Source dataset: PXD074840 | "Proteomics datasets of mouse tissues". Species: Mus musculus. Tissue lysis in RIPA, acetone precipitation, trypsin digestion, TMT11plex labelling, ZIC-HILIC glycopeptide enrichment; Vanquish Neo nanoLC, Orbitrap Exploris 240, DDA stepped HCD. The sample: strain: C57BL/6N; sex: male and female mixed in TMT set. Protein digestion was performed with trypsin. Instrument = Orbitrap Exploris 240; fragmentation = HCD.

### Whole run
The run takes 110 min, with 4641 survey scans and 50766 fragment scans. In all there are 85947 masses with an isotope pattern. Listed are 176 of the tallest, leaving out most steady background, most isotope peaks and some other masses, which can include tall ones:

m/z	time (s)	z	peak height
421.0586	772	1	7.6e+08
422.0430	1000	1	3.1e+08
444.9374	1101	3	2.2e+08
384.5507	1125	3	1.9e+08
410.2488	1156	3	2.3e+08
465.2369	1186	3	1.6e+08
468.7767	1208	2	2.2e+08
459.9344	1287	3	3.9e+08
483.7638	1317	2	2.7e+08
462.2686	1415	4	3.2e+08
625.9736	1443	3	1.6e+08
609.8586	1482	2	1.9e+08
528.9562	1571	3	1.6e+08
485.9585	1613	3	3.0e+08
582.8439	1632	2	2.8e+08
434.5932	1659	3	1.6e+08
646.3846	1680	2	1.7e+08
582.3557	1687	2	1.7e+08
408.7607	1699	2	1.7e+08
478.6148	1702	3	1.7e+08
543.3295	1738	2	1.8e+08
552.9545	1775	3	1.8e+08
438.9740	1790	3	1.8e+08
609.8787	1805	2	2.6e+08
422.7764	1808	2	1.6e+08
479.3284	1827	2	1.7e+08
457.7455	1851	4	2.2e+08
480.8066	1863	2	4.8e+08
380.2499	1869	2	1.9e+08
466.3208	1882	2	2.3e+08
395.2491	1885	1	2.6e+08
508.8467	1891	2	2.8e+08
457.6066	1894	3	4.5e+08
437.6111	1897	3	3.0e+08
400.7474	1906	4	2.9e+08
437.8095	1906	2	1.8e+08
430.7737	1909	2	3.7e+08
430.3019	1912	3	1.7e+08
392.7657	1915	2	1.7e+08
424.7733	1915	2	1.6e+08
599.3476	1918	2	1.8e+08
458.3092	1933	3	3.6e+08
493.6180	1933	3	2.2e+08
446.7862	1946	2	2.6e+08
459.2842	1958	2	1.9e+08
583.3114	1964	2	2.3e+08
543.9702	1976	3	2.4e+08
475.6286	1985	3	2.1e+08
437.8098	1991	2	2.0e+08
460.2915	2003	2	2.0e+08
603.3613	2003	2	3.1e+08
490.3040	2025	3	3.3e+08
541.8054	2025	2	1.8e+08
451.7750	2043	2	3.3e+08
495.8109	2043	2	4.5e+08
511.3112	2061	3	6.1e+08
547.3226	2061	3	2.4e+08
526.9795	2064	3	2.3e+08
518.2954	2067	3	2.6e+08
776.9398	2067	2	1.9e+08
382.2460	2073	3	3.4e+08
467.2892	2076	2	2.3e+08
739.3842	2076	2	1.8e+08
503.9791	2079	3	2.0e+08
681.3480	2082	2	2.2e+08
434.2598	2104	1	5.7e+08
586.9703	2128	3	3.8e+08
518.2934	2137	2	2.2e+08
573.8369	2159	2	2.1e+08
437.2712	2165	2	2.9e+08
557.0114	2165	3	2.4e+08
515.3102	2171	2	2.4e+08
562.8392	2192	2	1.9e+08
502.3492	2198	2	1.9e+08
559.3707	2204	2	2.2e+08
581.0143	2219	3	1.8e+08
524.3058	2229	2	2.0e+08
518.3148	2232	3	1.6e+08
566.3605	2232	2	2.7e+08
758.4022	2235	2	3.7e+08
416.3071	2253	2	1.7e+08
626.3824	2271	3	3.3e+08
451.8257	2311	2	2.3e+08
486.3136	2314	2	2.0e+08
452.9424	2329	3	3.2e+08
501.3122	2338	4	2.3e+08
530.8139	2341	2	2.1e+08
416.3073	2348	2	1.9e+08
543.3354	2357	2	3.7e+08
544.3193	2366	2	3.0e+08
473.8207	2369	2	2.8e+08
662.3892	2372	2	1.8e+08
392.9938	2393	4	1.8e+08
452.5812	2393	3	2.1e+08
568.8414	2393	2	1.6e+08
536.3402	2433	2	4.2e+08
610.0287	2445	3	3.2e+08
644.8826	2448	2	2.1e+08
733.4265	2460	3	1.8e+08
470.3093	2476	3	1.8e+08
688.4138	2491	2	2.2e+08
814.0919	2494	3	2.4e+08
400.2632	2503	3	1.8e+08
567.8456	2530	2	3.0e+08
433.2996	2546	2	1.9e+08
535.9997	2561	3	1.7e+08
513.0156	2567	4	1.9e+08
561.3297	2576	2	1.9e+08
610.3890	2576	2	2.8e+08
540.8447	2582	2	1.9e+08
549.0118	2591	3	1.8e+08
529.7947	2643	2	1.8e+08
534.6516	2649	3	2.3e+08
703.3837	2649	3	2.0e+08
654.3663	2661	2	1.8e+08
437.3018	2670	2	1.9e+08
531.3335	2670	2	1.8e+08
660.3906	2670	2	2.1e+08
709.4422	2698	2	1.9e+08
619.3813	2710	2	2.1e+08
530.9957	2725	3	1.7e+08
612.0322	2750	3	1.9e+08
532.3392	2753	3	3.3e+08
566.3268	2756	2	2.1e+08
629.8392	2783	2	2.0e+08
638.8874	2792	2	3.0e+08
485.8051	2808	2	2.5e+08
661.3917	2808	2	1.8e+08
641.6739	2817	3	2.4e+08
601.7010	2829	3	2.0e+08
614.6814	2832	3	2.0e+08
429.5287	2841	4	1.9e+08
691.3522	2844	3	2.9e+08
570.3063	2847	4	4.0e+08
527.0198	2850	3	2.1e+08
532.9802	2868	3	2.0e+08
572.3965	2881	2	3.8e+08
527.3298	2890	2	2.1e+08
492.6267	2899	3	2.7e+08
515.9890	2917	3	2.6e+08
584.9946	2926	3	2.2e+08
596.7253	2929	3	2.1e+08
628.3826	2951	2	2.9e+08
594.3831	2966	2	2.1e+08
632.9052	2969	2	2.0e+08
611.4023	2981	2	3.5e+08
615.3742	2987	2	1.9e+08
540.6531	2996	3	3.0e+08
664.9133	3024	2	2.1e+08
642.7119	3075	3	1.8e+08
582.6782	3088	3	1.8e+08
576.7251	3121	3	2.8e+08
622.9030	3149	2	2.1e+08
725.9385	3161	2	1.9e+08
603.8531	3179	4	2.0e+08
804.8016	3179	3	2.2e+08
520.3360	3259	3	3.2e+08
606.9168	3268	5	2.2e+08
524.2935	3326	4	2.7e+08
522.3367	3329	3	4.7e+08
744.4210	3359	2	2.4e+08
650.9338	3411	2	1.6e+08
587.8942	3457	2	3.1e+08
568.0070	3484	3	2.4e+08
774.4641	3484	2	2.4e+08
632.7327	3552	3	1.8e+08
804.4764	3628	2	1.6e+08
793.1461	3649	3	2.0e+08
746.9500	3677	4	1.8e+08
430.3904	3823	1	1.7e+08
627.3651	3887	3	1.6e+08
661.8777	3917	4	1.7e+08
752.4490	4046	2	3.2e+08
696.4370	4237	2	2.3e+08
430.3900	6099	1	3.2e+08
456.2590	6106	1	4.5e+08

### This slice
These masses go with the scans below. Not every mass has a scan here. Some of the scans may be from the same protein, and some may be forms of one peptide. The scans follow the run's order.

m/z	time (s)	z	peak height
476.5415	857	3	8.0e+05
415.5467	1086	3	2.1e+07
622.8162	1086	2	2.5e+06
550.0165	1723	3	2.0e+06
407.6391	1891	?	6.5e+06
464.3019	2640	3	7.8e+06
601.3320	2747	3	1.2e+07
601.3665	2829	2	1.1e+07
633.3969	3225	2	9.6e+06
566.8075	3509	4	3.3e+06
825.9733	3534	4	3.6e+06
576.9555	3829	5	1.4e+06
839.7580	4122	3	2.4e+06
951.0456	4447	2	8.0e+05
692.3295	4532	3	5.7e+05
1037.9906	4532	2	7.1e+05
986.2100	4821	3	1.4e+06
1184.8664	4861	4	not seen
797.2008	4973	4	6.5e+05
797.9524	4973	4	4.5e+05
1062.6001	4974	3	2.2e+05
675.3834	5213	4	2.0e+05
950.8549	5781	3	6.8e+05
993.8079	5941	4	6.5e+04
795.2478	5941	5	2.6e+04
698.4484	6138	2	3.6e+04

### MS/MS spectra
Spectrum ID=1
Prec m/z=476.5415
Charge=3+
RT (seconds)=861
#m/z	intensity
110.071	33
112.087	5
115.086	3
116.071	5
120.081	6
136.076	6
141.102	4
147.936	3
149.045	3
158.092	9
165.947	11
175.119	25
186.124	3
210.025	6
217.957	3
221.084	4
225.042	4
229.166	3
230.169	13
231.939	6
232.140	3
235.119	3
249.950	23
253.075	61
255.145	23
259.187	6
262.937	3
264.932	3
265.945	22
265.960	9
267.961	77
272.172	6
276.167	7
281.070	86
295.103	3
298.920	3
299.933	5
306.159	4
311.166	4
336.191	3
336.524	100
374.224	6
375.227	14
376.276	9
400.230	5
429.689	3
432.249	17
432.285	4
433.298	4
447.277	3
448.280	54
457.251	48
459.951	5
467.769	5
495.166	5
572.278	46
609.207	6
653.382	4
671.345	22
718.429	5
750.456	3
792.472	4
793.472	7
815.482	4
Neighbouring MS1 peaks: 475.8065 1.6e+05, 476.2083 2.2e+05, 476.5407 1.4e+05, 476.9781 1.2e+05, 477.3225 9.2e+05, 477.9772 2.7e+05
Fragment ions: no assignments
Hits: unidentified

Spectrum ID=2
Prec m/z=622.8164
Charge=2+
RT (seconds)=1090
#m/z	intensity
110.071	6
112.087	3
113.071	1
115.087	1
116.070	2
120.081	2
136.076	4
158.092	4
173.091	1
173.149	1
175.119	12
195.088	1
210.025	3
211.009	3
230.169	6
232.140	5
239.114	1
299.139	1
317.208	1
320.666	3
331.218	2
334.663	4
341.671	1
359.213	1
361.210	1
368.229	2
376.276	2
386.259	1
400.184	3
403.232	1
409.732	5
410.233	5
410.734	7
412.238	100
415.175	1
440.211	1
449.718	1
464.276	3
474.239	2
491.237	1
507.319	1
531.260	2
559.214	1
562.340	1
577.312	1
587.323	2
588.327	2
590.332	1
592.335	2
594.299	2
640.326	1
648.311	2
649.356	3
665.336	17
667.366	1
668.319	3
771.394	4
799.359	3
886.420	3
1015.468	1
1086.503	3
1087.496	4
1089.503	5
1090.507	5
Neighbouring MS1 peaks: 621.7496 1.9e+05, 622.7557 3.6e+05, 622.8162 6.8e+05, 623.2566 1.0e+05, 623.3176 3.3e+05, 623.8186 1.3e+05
Fragment ions: 110.071: Imm-H | 112.087: Imm-R-NH3 | 158.092: y1-NH3 | 175.119: y1 | 230.169: cleaved tag | 331.218: a1 | 334.663: b4^2+ | 359.213: b1 | 400.184: b5^2+ | 449.718: b6^2+ | 474.239: b2 | 491.237: b7-H2O^2+ | 531.260: b3 | 577.312: y5 | 640.326: a4 | 668.319: b4 | 771.394: y7 | 799.359: b5 | 886.420: y8
Hits:
- (+229.16)-EDGHMVTAR, 0.99

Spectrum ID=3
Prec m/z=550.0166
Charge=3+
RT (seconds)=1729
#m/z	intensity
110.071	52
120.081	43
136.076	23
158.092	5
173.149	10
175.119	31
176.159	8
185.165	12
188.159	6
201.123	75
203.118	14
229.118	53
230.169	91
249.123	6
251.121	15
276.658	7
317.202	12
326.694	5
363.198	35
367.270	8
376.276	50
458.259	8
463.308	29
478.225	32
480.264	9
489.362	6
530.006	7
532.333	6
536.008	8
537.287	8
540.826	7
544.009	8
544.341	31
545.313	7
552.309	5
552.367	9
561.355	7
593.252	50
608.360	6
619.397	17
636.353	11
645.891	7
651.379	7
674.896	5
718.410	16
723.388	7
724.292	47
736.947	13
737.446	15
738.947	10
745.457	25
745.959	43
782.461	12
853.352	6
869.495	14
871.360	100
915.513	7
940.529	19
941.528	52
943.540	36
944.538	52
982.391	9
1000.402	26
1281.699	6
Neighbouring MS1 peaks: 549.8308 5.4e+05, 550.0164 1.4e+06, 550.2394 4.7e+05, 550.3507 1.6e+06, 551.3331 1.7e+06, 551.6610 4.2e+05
Fragment ions: 230.169: cleaved tag | 367.270: y2^2+ | 376.276: y1 | 458.259: b6^2+ | 544.009: precursor-H2O^3+ | 544.341: precursor-NH3^3+ | 545.313: b3 | 552.367: y5^2+ | 915.513: b6
Hits:
- (+229.16)-LSDRVDK(+229.16)K(+229.16), 0.80

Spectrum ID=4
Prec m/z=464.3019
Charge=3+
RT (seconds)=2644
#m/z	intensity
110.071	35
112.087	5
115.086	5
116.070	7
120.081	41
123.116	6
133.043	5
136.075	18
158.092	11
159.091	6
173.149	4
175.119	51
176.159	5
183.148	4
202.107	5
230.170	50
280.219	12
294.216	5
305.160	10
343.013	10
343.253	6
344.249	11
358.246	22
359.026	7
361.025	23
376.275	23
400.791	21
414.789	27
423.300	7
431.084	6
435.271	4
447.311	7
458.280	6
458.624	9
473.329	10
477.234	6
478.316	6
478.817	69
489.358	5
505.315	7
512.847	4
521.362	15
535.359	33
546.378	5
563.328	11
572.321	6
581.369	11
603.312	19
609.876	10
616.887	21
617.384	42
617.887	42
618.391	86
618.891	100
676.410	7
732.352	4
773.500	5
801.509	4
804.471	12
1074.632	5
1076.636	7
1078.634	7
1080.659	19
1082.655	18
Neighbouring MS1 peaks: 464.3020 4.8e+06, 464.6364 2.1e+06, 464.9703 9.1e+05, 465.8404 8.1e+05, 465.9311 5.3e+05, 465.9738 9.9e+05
Fragment ions: 112.087: Imm-R-NH3 | 120.081: Imm-F | 158.092: y1-NH3 | 175.119: y1 | 230.170: cleaved tag | 294.216: b1^2+ | 305.160: y2-NH3 | 358.246: b2^2+ | 414.789: b3^2+ | 435.271: y3 | 458.624: precursor-NH3^3+ | 478.817: b4^2+ | 535.359: b5^2+ | 563.328: y4 | 676.410: y5 | 804.471: y6
Hits:
- (+229.16)-K(+229.16)QLQLFR, 0.99

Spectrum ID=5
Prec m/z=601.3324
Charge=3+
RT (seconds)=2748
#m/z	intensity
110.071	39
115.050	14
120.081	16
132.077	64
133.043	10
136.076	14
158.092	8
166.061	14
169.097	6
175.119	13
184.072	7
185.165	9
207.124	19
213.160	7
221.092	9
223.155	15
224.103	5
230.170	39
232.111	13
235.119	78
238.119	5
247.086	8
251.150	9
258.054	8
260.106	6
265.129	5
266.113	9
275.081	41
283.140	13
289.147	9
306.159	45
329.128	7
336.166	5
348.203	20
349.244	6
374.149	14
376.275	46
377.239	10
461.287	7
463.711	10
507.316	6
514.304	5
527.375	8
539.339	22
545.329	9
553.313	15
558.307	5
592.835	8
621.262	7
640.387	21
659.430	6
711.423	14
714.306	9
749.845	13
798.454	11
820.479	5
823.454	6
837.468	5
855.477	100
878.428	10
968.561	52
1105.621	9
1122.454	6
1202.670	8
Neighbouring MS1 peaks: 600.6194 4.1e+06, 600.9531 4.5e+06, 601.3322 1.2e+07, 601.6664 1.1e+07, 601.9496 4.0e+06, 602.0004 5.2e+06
Fragment ions: 110.071: Imm-H | 133.043: Imm-C(cam) | 136.076: Imm-Y | 185.165: VI-CO internal | 207.124: PH-CO internal | 213.160: VI internal | 223.155: HI-CO internal | 230.170: cleaved tag | 232.111: C(+57.02)V-CO internal | 235.119: PH internal | 247.086: a2 | 251.150: HI internal | 258.054: b2-NH3 | 260.106: C(+57.02)V internal | 275.081: b2 | 348.203: LPH internal | 374.149: b3 | 376.275: y1 | 461.287: ILPH internal | 539.339: y2 | 553.313: y8^2+ | 592.835: y9-H2O^2+ | 640.387: y3 | 711.423: y4 | 798.454: y5 | 837.468: y6-H2O | 855.477: y6 | 968.561: y7 | 1105.621: y8 | 1202.670: y9
Hits:
- NC(+57.02)VILPHIGSATYK(+229.16), 0.99

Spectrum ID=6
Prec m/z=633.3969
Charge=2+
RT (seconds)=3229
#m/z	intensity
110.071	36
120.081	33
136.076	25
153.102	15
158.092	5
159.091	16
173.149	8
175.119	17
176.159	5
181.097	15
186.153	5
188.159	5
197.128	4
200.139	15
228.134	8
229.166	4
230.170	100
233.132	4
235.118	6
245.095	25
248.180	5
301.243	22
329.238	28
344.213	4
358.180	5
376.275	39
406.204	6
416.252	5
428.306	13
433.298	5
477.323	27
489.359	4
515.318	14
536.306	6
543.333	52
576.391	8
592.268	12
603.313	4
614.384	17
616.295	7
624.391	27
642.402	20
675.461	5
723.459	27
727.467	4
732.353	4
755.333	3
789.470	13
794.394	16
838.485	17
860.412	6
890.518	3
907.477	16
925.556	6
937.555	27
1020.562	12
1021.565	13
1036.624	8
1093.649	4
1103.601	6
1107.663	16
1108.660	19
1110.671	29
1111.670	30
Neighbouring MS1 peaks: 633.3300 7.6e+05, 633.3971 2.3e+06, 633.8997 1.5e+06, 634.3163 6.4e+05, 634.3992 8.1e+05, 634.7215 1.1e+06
Fragment ions: 120.081: Imm-F | 230.170: cleaved tag | 301.243: a1 | 329.238: b1 | 376.275: y1 | 428.306: b2 | 477.323: y2 | 543.333: b3 | 624.391: y3 | 642.402: b4 | 723.459: y4 | 789.470: b5 | 838.485: y5 | 890.518: b6 | 937.555: y6
Hits:
- (+229.16)-VVDVFTK(+229.16), 0.99
Apparently also in the isolation window: (+229.16)-WVVIGDENYGEGSSR/3 at m/z 632.98, with 175.119: y1 | 406.204: y4 | 515.318: b2 | 592.268: y6 | 614.384: b3 | 727.467: b4 | 755.333: y7

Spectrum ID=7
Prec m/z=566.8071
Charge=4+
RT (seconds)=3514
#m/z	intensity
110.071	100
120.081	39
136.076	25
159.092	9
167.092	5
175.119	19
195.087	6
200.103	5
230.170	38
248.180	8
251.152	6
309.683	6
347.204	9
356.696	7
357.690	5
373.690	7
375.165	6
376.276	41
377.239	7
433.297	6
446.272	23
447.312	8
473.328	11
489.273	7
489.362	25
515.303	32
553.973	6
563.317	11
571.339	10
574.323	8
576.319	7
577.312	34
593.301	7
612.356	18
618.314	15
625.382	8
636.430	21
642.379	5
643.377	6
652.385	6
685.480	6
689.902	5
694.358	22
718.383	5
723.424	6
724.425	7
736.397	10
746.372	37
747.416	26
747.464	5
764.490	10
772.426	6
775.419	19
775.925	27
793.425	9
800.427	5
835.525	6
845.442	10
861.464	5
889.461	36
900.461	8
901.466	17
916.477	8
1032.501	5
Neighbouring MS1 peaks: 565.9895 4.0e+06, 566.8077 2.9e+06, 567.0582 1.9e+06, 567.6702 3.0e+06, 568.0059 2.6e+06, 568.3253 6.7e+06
Fragment ions: 110.071: Imm-H | 120.081: Imm-F | 159.092: Imm-W | 167.092: GH-CO internal | 175.119: y1 | 195.087: GH internal | 230.170: cleaved tag | 347.204: y3 | 357.690: y6^2+ | 377.239: b1 | 446.272: y4 | 563.317: b2 | 577.312: y5 | 625.382: b6^2+ | 689.902: b7^2+ | 694.358: b3 | 736.397: y11^2+ | 747.416: b8^2+ | 775.419: b4-H2O | 775.925: b9^2+ | 793.425: b4 | 901.466: b11-NH3^2+
Hits:
- (+229.16)-FWMVVK(+229.16)EDGHMVTAR, 0.99

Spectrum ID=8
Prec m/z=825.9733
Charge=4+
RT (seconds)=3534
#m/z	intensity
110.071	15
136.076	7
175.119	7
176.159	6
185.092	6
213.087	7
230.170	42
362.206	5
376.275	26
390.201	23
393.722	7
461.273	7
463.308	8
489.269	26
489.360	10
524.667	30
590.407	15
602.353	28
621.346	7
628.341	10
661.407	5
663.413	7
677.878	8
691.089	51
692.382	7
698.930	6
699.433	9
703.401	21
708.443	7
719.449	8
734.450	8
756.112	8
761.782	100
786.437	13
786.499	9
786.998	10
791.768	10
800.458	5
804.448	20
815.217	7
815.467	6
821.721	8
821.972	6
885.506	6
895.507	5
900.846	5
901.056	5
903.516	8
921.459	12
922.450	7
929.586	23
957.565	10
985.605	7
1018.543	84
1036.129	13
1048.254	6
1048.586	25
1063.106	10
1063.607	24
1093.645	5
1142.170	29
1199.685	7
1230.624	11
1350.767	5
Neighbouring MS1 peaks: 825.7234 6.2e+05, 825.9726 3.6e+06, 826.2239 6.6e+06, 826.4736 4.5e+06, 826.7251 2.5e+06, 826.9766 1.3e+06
Fragment ions: 185.092: DP-CO internal | 213.087: DP internal | 230.170: cleaved tag | 362.206: a1 | 376.275: y1 | 390.201: b1 | 461.273: a2 | 489.269: b2 | 489.360: y2 | 524.667: y9^3+ | 590.407: y3 | 602.353: b3 | 691.089: y14^3+ | 703.401: b4 | 708.443: y8^2+ | 719.449: y4 | 761.782: y16^3+ | 786.437: b5-H2O | 786.499: y9^2+ | 786.998: y9^2+ iso1 | 804.448: b5 | 821.721: precursor-NH3^4+ | 821.972: precursor-NH3^4+ iso1 | 885.506: b6-H2O | 903.516: b6 | 929.586: y6 | 985.605: y13^2+ | 1018.543: b7 | 1036.129: y14^2+ | 1093.645: y15^2+ | 1142.170: y16^2+ | 1199.685: y17^2+ | 1230.624: b9
Hits:
- (+229.16)-C(+57.02)VLTTVDPDTGIIDRK(+229.16)EPLETLK(+229.16), 0.99

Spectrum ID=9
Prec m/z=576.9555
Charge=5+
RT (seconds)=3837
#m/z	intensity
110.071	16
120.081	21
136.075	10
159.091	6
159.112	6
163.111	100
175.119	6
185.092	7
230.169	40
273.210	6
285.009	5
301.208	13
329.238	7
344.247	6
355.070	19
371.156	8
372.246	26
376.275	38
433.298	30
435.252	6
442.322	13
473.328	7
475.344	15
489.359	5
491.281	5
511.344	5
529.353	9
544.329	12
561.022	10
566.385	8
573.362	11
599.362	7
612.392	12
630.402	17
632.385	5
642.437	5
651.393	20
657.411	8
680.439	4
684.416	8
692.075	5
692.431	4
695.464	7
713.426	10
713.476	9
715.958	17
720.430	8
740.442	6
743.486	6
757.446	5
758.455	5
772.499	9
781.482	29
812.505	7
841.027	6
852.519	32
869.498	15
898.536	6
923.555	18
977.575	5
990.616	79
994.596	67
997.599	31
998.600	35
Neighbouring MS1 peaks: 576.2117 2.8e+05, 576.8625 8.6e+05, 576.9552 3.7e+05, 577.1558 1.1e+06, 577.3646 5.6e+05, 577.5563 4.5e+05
Fragment ions: 110.071: Imm-H | 175.119: y1 | 230.169: cleaved tag | 329.238: b1 | 442.322: b2 | 511.344: b3-H2O | 529.353: b3 | 561.022: y10^3+ | 566.385: y5^2+ | 599.362: y11^3+ | 612.392: b4-H2O | 630.402: b4 | 632.385: y12^3+ | 651.393: y13^3+ | 680.439: y7^2+ | 684.416: y14^3+ | 713.426: y15^3+ | 715.958: y8^2+ | 743.486: b5 | 772.499: y9^2+ | 812.505: b6-H2O | 841.027: y10^2+ | 898.536: y11^2+
Hits:
- (+229.16)-VISTLSVGVDHLALDEIK(+229.16)K(+229.16)R, 0.99

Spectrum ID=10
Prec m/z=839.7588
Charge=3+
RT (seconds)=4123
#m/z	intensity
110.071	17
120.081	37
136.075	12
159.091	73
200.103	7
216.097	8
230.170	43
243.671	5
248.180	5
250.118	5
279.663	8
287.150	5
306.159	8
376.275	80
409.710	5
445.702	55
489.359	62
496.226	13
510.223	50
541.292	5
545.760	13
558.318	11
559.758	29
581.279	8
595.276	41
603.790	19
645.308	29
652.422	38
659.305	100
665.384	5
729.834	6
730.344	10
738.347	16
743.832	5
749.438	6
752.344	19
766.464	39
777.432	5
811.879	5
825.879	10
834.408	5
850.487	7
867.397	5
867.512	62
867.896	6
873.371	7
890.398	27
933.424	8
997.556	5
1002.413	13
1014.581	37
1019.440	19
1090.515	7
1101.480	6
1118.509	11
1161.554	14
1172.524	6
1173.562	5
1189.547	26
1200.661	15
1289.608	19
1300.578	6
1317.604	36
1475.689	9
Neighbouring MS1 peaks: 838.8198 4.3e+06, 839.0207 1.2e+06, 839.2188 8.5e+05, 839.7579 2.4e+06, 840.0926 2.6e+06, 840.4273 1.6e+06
Fragment ions: 120.081: Imm-F | 136.075: Imm-Y | 159.091: Imm-W | 200.103: AQ internal | 216.097: TN internal | 230.170: cleaved tag | 279.663: b3^2+ | 376.275: y1 | 445.702: b6^2+ | 489.359: y2 | 510.223: b7^2+ | 541.292: b3-NH3 | 558.318: b3 | 559.758: b8^2+ | 595.276: b9^2+ | 652.422: y3 | 659.305: b10^2+ | 743.832: b11-NH3^2+ | 749.438: y4-NH3 | 752.344: b11^2+ | 766.464: y4 | 825.879: b12^2+ | 850.487: y5-NH3 | 867.397: b13-H2O^2+ | 867.512: y5 | 867.896: b13-NH3^2+ | 873.371: b6-NH3 | 890.398: b6 | 933.424: b14^2+ | 997.556: y6-NH3 | 1002.413: b7-NH3 | 1014.581: y6 | 1019.440: b7 | 1090.515: a8 | 1101.480: b8-NH3 | 1118.509: b8 | 1161.554: a9 | 1172.524: b9-NH3 | 1189.547: b9 | 1200.661: y7 | 1289.608: a10 | 1300.578: b10-NH3 | 1317.604: b10
Hits:
- (+229.16)-GRDC(+57.02)GDEVAQWFTNYLK(+229.16), 0.99

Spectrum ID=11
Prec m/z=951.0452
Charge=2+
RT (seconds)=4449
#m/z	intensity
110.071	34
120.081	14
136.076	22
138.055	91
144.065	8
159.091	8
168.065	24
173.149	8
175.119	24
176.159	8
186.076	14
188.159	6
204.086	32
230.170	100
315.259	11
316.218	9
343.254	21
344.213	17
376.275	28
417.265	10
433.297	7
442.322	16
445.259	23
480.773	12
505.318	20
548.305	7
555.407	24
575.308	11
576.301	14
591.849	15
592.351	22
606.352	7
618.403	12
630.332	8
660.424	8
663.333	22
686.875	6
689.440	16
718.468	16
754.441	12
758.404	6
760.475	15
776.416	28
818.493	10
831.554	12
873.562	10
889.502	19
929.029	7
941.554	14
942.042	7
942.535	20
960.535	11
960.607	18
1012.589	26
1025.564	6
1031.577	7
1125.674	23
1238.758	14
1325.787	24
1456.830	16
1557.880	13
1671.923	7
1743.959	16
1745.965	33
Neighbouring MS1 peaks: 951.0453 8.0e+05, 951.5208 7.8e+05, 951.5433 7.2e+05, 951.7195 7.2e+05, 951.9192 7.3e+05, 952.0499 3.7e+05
Fragment ions: 175.119: y1 | 230.170: cleaved tag | 316.218: a1 | 344.213: b1 | 417.265: a2 | 445.259: b2 | 548.305: a3 | 576.301: b3 | 663.333: b4 | 758.404: b5-H2O | 776.416: b5 | 889.502: b6 | 941.554: y9 | 942.042: precursor-H2O^2+ | 942.535: precursor-NH3^2+ | 960.535: b7 | 1012.589: y10 | 1031.577: b8 | 1125.674: y11 | 1238.758: y12 | 1325.787: y13 | 1456.830: y14 | 1557.880: y15
Hits:
- (+229.16)-NTMSLLAANNLLAGLR, 0.99

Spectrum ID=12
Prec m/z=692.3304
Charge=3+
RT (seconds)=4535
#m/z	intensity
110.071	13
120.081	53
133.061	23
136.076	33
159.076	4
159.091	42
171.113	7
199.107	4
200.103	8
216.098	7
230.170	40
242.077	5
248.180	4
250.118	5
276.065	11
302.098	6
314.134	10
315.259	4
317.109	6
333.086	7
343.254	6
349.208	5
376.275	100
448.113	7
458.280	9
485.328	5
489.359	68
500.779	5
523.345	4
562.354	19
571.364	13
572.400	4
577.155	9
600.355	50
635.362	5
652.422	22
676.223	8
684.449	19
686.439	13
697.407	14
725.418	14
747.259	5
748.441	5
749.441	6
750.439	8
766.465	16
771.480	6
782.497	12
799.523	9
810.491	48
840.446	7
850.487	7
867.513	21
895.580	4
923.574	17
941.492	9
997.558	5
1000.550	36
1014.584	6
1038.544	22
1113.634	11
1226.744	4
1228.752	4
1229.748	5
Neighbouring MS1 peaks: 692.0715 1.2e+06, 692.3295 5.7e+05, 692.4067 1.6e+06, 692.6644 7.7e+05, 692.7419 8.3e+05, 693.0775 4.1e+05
Relative to scan 10, this peptide measures about 442.29 Da lighter. Recurring here: scan 10's y1, y2, y3, y4, y5 and y6. Moved by the same mass: scan 10's b6 to 448.113 (b4 here), b7 to 577.155 (b5 here), b8 to 676.223 (b6 here), b9 to 747.259 (b7 here).
Fragment ions: 120.081: Imm-F | 136.076: Imm-Y | 159.091: Imm-W | 171.113: VA internal | 200.103: AQ internal | 216.098: TN internal | 230.170: cleaved tag | 276.065: b2 | 302.098: GDE internal | 333.086: b3 | 376.275: y1 | 448.113: b4 | 489.359: y2 | 577.155: b5 | 652.422: y3 | 676.223: b6 | 747.259: b7 | 749.441: y4-NH3 | 766.465: y4 | 850.487: y5-NH3 | 867.513: y5 | 997.558: y6-NH3 | 1014.584: y6
Hits:
- DC(+57.02)GDEVAQWFTNYLK(+229.16), 0.99

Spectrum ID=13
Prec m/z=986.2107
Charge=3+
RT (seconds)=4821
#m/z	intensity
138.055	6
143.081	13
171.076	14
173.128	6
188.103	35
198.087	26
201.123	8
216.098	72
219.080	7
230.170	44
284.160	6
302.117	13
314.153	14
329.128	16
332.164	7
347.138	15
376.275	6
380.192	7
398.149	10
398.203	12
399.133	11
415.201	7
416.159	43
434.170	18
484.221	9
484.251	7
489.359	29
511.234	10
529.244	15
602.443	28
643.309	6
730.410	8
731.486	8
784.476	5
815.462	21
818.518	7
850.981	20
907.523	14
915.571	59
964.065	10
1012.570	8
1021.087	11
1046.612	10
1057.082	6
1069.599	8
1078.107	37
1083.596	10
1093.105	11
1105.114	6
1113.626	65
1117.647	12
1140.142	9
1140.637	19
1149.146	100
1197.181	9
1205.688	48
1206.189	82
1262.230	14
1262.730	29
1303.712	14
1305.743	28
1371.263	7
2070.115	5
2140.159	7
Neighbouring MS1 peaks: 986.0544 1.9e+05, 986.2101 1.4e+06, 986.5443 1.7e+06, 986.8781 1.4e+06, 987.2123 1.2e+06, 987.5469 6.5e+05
Fragment ions: 143.081: AA internal | 173.128: SL-CO internal | 188.103: a2 | 198.087: b2-H2O | 201.123: SL internal | 216.098: b2 | 219.080: MS internal | 230.170: cleaved tag | 314.153: MSL-H2O internal | 329.128: b3-H2O | 332.164: MSL internal | 347.138: b3 | 416.159: b4-H2O | 434.170: b4 | 489.359: y2 | 529.244: b5-H2O | 602.443: y3 | 643.309: b6-NH3 | 730.410: y11^2+ | 731.486: y4 | 784.476: PSELK(+229.16) internal | 815.462: y13^2+ | 818.518: y5 | 850.981: y14^2+ | 907.523: y15^2+ | 915.571: y6 | 964.065: y16^2+ | 1012.570: y17-NH3^2+ | 1021.087: y17^2+ | 1046.612: y7 | 1069.599: y18-NH3^2+ | 1078.107: y18^2+ | 1105.114: y19-NH3^2+ | 1113.626: y19^2+ | 1117.647: y8 | 1140.142: y20-H2O^2+ | 1140.637: y20-NH3^2+ | 1149.146: y20^2+ | 1197.181: y21-NH3^2+ | 1205.688: y21^2+ | 1206.189: y21^2+ iso1 | 1262.230: y22^2+ | 1262.730: y22^2+ iso1 | 1303.712: y10 | 1305.743: y23^2+ | 1371.263: y24^2+
Hits:
- NTMSLLAANNLLAGLRGEAMPSELK(+229.16)L, 0.99

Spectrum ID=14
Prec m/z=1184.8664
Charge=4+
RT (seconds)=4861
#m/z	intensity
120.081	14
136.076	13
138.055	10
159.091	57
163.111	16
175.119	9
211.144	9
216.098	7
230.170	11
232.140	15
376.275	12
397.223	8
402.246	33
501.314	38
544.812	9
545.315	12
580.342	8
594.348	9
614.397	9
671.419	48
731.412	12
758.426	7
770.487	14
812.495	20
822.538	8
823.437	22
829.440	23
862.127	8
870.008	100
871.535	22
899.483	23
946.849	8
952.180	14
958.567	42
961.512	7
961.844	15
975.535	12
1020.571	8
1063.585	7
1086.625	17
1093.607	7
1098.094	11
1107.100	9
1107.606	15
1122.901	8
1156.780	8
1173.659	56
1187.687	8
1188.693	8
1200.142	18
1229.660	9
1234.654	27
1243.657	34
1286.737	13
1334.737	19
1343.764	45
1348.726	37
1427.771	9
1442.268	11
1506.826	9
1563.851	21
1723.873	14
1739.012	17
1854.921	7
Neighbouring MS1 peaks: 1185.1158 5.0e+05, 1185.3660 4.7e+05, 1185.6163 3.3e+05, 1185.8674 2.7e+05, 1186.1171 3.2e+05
Fragment ions: 136.076: Imm-Y | 159.091: Imm-W | 175.119: y1 | 211.144: LP internal | 216.098: SQ internal | 230.170: cleaved tag | 232.140: y2 | 397.223: PLW internal | 402.246: y4 | 501.314: y5 | 580.342: b11^3+ | 614.397: y6 | 671.419: y7 | 770.487: y8 | 812.495: b10^2+ | 829.440: b18^3+ | 870.008: b11^2+ | 871.535: y9 | 899.483: b20^3+ | 958.567: y10 | 961.512: b21^3+ | 961.844: b21^3+ iso1 | 1063.585: b15^2+ | 1086.625: y11 | 1098.094: b16-H2O^2+ | 1107.100: b16^2+ | 1107.606: b16^2+ iso1 | 1173.659: y12 | 1200.142: b17^2+ | 1234.654: b18-H2O^2+ | 1243.657: b18^2+ | 1286.737: y13 | 1343.764: y14 | 1348.726: b20^2+ | 1506.826: y15 | 1563.851: y16 | 1723.873: y17 | 1739.012: b11 | 1854.921: y18
Hits:
- (+229.16)-RLPEAIEEVK(+229.16)N(+0.98)GGWSSWSPLWMC(+57.02)GYGLSQSTVGIVGLGR, 0.99

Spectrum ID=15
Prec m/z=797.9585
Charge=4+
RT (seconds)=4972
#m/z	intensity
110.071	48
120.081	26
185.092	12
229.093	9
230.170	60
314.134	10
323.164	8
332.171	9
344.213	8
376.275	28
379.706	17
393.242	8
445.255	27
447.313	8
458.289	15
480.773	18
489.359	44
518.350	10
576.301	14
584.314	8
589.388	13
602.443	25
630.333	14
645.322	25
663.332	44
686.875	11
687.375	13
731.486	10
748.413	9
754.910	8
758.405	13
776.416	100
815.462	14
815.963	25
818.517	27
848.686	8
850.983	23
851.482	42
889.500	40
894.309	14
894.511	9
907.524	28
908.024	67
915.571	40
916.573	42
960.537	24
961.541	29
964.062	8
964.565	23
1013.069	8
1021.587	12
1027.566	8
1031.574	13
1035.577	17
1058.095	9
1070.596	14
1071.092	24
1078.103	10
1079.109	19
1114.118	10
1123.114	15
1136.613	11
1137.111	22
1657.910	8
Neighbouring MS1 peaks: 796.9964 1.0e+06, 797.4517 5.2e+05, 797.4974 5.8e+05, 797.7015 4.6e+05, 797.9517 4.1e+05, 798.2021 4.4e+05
Fragment ions: 185.092: PS internal | 229.093: NN internal | 230.170: cleaved tag | 314.134: PSE internal | 344.213: b1 | 445.255: b2 | 458.289: y6^2+ | 489.359: y2 | 576.301: b3 | 602.443: y3 | 645.322: b4-H2O | 663.332: b4 | 731.486: y4 | 758.405: b5-H2O | 776.416: b5 | 815.462: y13^2+ | 815.963: y13^2+ iso1 | 818.517: y5 | 850.983: y14^2+ | 851.482: y14^2+ iso1 | 889.500: b6 | 907.524: y15^2+ | 908.024: y15^2+ iso1 | 915.571: y6 | 916.573: y6 iso1 | 960.537: b7 | 961.541: b17-H2O^2+ | 964.062: y16^2+ | 964.565: y16^2+ iso1 | 1031.574: b8 | 1070.596: b19^2+ | 1071.092: b19^2+ iso1 | 1078.103: y18^2+
Hits:
- (+229.16)-NTMSLLAANNLLAGLRGEAMPSELK(+229.16)L with an M+3 precursor, 0.90

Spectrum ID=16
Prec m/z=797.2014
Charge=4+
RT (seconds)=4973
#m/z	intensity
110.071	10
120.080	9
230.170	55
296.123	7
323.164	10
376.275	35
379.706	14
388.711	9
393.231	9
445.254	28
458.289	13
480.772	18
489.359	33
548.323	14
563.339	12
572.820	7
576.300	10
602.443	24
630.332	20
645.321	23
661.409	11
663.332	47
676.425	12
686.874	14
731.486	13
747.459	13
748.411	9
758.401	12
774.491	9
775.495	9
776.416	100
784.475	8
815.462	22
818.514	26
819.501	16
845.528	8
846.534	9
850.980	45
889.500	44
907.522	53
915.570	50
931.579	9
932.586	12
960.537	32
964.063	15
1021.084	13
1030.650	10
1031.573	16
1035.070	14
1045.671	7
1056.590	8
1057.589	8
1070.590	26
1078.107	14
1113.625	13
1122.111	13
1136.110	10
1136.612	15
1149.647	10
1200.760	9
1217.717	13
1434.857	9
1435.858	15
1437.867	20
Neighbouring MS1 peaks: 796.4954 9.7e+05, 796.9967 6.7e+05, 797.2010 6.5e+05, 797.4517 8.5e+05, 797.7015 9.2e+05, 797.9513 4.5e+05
Compared with scan 13, this peptide measures about 229.17 Da heavier. Recurring here: that scan's y6, y13^2+, y14^2+, y15^2+, y16^2+, y17^2+, y18^2+ and y19^2+. Moved by the same mass: that scan's b3 to 576.300, b4 to 663.332.
Fragment ions: 230.170: cleaved tag | 458.289: y6^2+ | 489.359: y2 | 576.300: b3 | 602.443: y3 | 645.321: b4-H2O | 663.332: b4 | 731.486: y4 | 758.401: b5-H2O | 776.416: b5 | 784.475: PSELK(+229.16) internal | 815.462: y13^2+ | 818.514: y5 | 850.980: y14^2+ | 889.500: b6 | 907.522: y15^2+ | 915.570: y6 | 960.537: b7 | 964.063: y16^2+ | 1021.084: y17^2+ | 1031.573: b8 | 1035.070: b18^2+ | 1070.590: b19^2+ | 1078.107: y18^2+ | 1113.625: y19^2+ | 1136.110: b20^2+ | 1136.612: b20^2+ iso1
Hits:
- (+229.16)-NTMSLLAANNLLAGLRGEAMPSELK(+229.16)L, 0.99

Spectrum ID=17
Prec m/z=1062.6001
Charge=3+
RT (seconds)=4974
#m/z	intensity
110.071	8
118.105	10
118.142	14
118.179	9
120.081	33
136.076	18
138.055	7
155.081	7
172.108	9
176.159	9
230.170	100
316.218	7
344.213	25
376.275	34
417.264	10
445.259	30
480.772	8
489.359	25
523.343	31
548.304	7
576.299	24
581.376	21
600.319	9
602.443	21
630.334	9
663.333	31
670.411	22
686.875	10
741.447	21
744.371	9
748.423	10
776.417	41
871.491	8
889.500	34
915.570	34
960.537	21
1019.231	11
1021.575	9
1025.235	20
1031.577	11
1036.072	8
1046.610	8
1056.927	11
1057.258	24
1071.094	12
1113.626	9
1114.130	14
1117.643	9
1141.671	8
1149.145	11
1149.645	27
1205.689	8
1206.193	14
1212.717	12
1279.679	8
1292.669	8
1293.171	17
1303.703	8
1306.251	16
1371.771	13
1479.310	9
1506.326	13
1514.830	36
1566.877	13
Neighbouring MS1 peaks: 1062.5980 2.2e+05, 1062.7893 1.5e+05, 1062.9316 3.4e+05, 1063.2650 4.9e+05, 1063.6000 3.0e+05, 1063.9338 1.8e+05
The same neutral mass as scan 16, at another charge and at about the same time. The peaks in common include that scan's b5, b6, b7, b8, y2, y3, y6 and y19^2+.
Fragment ions: 230.170: cleaved tag | 316.218: a1 | 344.213: b1 | 417.264: a2 | 445.259: b2 | 489.359: y2 | 548.304: a3 | 576.299: b3 | 602.443: y3 | 663.333: b4 | 748.423: a5 | 776.417: b5 | 871.491: b6-H2O | 889.500: b6 | 915.570: y6 | 960.537: b7 | 1031.577: b8 | 1046.610: y7 | 1056.927: precursor-NH3^3+ | 1057.258: precursor-NH3^3+ iso1 | 1113.626: y19^2+ | 1114.130: y19^2+ iso1 | 1117.643: y8 | 1149.145: y20^2+ | 1149.645: y20^2+ iso1 | 1205.689: y21^2+ | 1206.193: y21^2+ iso1 | 1292.669: b23^2+ | 1293.171: b23^2+ iso1 | 1303.703: y10
Hits:
- (+229.16)-NTMSLLAANNLLAGLRGEAMPSELK(+229.16)L, 0.99

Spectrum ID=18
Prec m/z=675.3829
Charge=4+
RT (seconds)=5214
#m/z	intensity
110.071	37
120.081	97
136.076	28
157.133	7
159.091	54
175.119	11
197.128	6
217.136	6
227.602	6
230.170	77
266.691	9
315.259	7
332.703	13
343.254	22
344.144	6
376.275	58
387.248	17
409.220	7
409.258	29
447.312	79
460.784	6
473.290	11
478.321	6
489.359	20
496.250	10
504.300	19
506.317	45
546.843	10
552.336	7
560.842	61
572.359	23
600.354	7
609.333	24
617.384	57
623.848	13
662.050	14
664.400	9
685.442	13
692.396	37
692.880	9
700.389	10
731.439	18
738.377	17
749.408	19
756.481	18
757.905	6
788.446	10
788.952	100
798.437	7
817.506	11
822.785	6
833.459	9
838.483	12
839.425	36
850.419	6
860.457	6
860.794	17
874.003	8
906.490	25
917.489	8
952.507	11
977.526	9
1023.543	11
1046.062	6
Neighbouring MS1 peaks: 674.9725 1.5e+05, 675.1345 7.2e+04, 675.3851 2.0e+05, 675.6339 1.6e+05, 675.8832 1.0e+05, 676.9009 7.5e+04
Fragment ions: 120.081: Imm-F | 175.119: y1 | 230.170: cleaved tag | 344.144: LDD internal | 387.248: b3^2+ | 409.220: y3 | 460.784: b4^2+ | 496.250: y4 | 504.300: b5^2+ | 560.842: b6^2+ | 609.333: y5 | 617.384: b7^2+ | 731.439: b9^2+ | 738.377: y6 | 788.952: b10^2+ | 838.483: b11^2+ | 839.425: y7 | 874.003: b12^2+ | 952.507: y8 | 1023.543: y9
Hits:
- (+229.16)-AK(+229.16)DFSLILDDVAITELSFSR, 0.99
Apparently also in the isolation window: (+229.16)-LYWVDAFFDK(+229.16)IEHSNLDGLDRK(+229.16)/5 at m/z 674.57, with 376.275: y1 | 506.317: b2 | 692.396: b3 | 817.506: y5 | 906.490: b5 | 977.526: b6

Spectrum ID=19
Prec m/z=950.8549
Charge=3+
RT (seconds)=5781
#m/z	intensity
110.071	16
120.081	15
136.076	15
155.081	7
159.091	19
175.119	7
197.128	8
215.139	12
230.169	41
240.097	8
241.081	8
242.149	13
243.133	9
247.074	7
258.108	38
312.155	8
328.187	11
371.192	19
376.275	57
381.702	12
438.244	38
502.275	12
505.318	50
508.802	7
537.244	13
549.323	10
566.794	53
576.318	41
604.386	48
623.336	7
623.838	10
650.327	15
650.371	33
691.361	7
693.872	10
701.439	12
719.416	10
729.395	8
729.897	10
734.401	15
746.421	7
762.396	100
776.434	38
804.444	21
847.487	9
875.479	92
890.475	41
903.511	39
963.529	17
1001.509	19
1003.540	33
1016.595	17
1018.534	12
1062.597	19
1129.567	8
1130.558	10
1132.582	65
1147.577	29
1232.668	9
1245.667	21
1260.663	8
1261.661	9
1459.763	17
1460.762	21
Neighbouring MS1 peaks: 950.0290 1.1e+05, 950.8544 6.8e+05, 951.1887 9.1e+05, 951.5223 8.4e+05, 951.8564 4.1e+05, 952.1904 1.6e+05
Fragment ions: 136.076: Imm-Y | 175.119: y1 | 230.169: cleaved tag | 537.244: y4 | 549.323: b3 | 650.327: y5 | 650.371: b4 | 804.444: b6 | 903.511: b7 | 963.529: y8 | 1016.595: b8 | 1062.597: y9 | 1232.668: b10 | 1261.661: y24^2+
Hits:
- (+229.16)-VGYTPGVLTDATAELAVSLLLTTC(+57.02)R, 0.99

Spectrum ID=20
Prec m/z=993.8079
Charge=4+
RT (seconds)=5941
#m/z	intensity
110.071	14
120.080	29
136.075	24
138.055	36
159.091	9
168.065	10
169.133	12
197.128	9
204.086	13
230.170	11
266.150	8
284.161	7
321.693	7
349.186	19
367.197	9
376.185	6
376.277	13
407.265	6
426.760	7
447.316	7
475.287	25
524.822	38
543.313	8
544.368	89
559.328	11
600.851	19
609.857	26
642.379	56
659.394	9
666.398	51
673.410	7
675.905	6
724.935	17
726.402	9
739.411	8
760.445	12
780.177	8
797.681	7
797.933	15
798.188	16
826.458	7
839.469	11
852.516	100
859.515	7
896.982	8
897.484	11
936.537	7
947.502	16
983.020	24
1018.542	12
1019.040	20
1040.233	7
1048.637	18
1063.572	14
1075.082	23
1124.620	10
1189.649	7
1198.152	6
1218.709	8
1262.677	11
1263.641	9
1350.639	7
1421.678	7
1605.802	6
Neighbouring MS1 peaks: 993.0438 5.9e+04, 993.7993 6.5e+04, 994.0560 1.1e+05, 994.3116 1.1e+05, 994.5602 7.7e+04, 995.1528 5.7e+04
Fragment ions: 120.080: Imm-F | 169.133: VP-CO internal | 197.128: VP internal | 230.170: cleaved tag | 266.150: PVS-H2O internal | 284.161: PVS internal | 376.185: VEF internal | 376.277: y1 | 407.265: VPLP internal | 447.316: y2 | 543.313: b3 | 544.368: y3 | 642.379: b4 | 659.394: y4 | 673.410: y8^2+ | 760.445: y5 | 839.469: y11^2+ | 852.516: b6 | 859.515: y6 | 896.982: y12^2+ | 897.484: y12^2+ iso1 | 947.502: y13^2+ | 983.020: y14^2+ | 1018.542: y15^2+ | 1019.040: y15^2+ iso1 | 1048.637: b8 | 1075.082: y16^2+ | 1124.620: y17^2+ | 1189.649: y18-NH3^2+ | 1198.152: y18^2+ | 1218.709: b10-H2O | 1262.677: y19^2+
Hits:
- (+229.16)-AQNVPLPVSTLVEFVIAATDC(+57.02)TAK(+229.16)EVTDPAK(+229.16), 0.99

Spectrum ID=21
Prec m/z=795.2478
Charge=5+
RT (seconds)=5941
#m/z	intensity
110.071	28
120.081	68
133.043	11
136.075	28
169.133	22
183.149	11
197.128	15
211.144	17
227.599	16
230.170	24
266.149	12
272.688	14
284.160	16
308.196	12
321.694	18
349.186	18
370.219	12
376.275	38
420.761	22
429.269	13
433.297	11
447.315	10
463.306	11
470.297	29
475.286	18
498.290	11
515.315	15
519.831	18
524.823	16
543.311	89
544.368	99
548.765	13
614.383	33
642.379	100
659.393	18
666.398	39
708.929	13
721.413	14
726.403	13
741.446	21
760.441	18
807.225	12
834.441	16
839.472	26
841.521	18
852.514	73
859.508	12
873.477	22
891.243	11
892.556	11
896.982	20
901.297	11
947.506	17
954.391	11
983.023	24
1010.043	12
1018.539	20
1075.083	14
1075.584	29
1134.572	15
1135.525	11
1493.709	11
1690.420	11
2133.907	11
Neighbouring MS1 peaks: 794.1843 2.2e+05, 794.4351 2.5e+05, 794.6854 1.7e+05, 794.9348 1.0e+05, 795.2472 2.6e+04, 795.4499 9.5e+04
The same neutral mass as scan 20, in a different charge state and at about the same time. The peaks in common include that scan's y5, y6, y11^2+, y12^2+, y13^2+, y14^2+, y15^2+ and y16^2+.
Fragment ions: 120.081: Imm-F | 133.043: Imm-C(cam) | 169.133: VP-CO internal | 183.149: PL-CO internal | 197.128: VP internal | 211.144: PL internal | 230.170: cleaved tag | 266.149: PVS-H2O internal | 272.688: y3^2+ | 284.160: PVS internal | 308.196: PLP internal | 376.275: y1 | 429.269: b2 | 447.315: y2 | 515.315: a3 | 543.311: b3 | 544.368: y3 | 614.383: a4 | 642.379: b4 | 659.393: y4 | 708.929: y9^2+ | 721.413: b5-H2O | 760.441: y5 | 839.472: y11^2+ | 852.514: b6 | 859.508: y6 | 896.982: y12^2+ | 947.506: y13^2+ | 983.023: y14^2+ | 1018.539: y15^2+ | 1075.083: y16^2+ | 1075.584: y16^2+ iso1
Hits:
- (+229.16)-AQNVPLPVSTLVEFVIAATDC(+57.02)TAK(+229.16)EVTDPAK(+229.16), 0.99

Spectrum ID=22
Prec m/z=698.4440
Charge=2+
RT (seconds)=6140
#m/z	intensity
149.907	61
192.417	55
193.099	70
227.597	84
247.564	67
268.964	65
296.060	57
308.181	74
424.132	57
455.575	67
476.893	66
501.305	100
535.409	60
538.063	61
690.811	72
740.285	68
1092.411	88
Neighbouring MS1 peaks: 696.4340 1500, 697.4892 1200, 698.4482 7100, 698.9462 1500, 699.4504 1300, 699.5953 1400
Fragment ions: no assignments
Hits: unknown

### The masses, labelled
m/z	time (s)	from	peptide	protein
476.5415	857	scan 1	unknown	-
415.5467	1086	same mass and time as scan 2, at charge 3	(+229.16)-EDGHMVTAR	Mtarc2
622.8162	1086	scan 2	(+229.16)-EDGHMVTAR	Mtarc2
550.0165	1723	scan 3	(+229.16)-LSDRVDK(+229.16)K(+229.16) (uncertain)	Grhpr, if the peptide is right
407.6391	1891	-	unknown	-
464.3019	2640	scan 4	(+229.16)-K(+229.16)QLQLFR	Nat8f1 (or a close relative)
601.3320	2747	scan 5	NC(+57.02)VILPHIGSATYK(+229.16)	Grhpr
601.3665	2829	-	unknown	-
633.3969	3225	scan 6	(+229.16)-VVDVFTK(+229.16)	Nat8f1
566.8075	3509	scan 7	(+229.16)-FWMVVK(+229.16)EDGHMVTAR	Mtarc2
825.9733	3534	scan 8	(+229.16)-C(+57.02)VLTTVDPDTGIIDRK(+229.16)EPLETLK(+229.16)	Mtarc2
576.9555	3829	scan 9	(+229.16)-VISTLSVGVDHLALDEIK(+229.16)K(+229.16)R	Grhpr
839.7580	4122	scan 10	(+229.16)-GRDC(+57.02)GDEVAQWFTNYLK(+229.16)	Mtarc2
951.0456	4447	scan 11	(+229.16)-NTMSLLAANNLLAGLR	Grhpr
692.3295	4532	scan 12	DC(+57.02)GDEVAQWFTNYLK(+229.16)	Mtarc2
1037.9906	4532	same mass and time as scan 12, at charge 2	DC(+57.02)GDEVAQWFTNYLK(+229.16)	Mtarc2
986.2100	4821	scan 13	NTMSLLAANNLLAGLRGEAMPSELK(+229.16)L	Grhpr
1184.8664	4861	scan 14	(+229.16)-RLPEAIEEVK(+229.16)N(+0.98)GGWSSWSPLWMC(+57.02)GYGLSQSTVGIVGLGR	Grhpr
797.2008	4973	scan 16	(+229.16)-NTMSLLAANNLLAGLRGEAMPSELK(+229.16)L	Grhpr
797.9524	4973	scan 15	(+229.16)-NTMSLLAANNLLAGLRGEAMPSELK(+229.16)L with an M+3 precursor	Grhpr
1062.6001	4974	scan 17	(+229.16)-NTMSLLAANNLLAGLRGEAMPSELK(+229.16)L	Grhpr
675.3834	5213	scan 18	(+229.16)-AK(+229.16)DFSLILDDVAITELSFSR	Phb2
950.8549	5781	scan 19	(+229.16)-VGYTPGVLTDATAELAVSLLLTTC(+57.02)R	Grhpr
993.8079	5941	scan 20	(+229.16)-AQNVPLPVSTLVEFVIAATDC(+57.02)TAK(+229.16)EVTDPAK(+229.16)	Ahsg
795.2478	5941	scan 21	(+229.16)-AQNVPLPVSTLVEFVIAATDC(+57.02)TAK(+229.16)EVTDPAK(+229.16)	Ahsg
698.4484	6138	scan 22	unknown	-

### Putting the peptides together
- Scans 2, 7, 8, 10 and 12: 5 peptides of Mitochondrial amidoxime reducing component 2 (Mtarc2, Q922Q1). These scans cover residues 92-106, 157-173 and 274-296 of its 338 residues.
- Scans 4 and 6: 2 peptides of N-acetyltransferase 8F1 (Nat8f1, Q9JIZ0). These scans cover residues 17-23 and 135-141 of its 222 residues. 1 of the peptides could also come from a close relative.
- Scans 5, 9, 11, 13, 14, 15, 16, 17 and 19: 6 peptides of Glyoxylate reductase/hydroxypyruvate reductase (Grhpr, Q91Z53). These scans cover residues 77-96, 100-163, 287-300 and 303-328 of its 328 residues. Scan 3 may belong here too.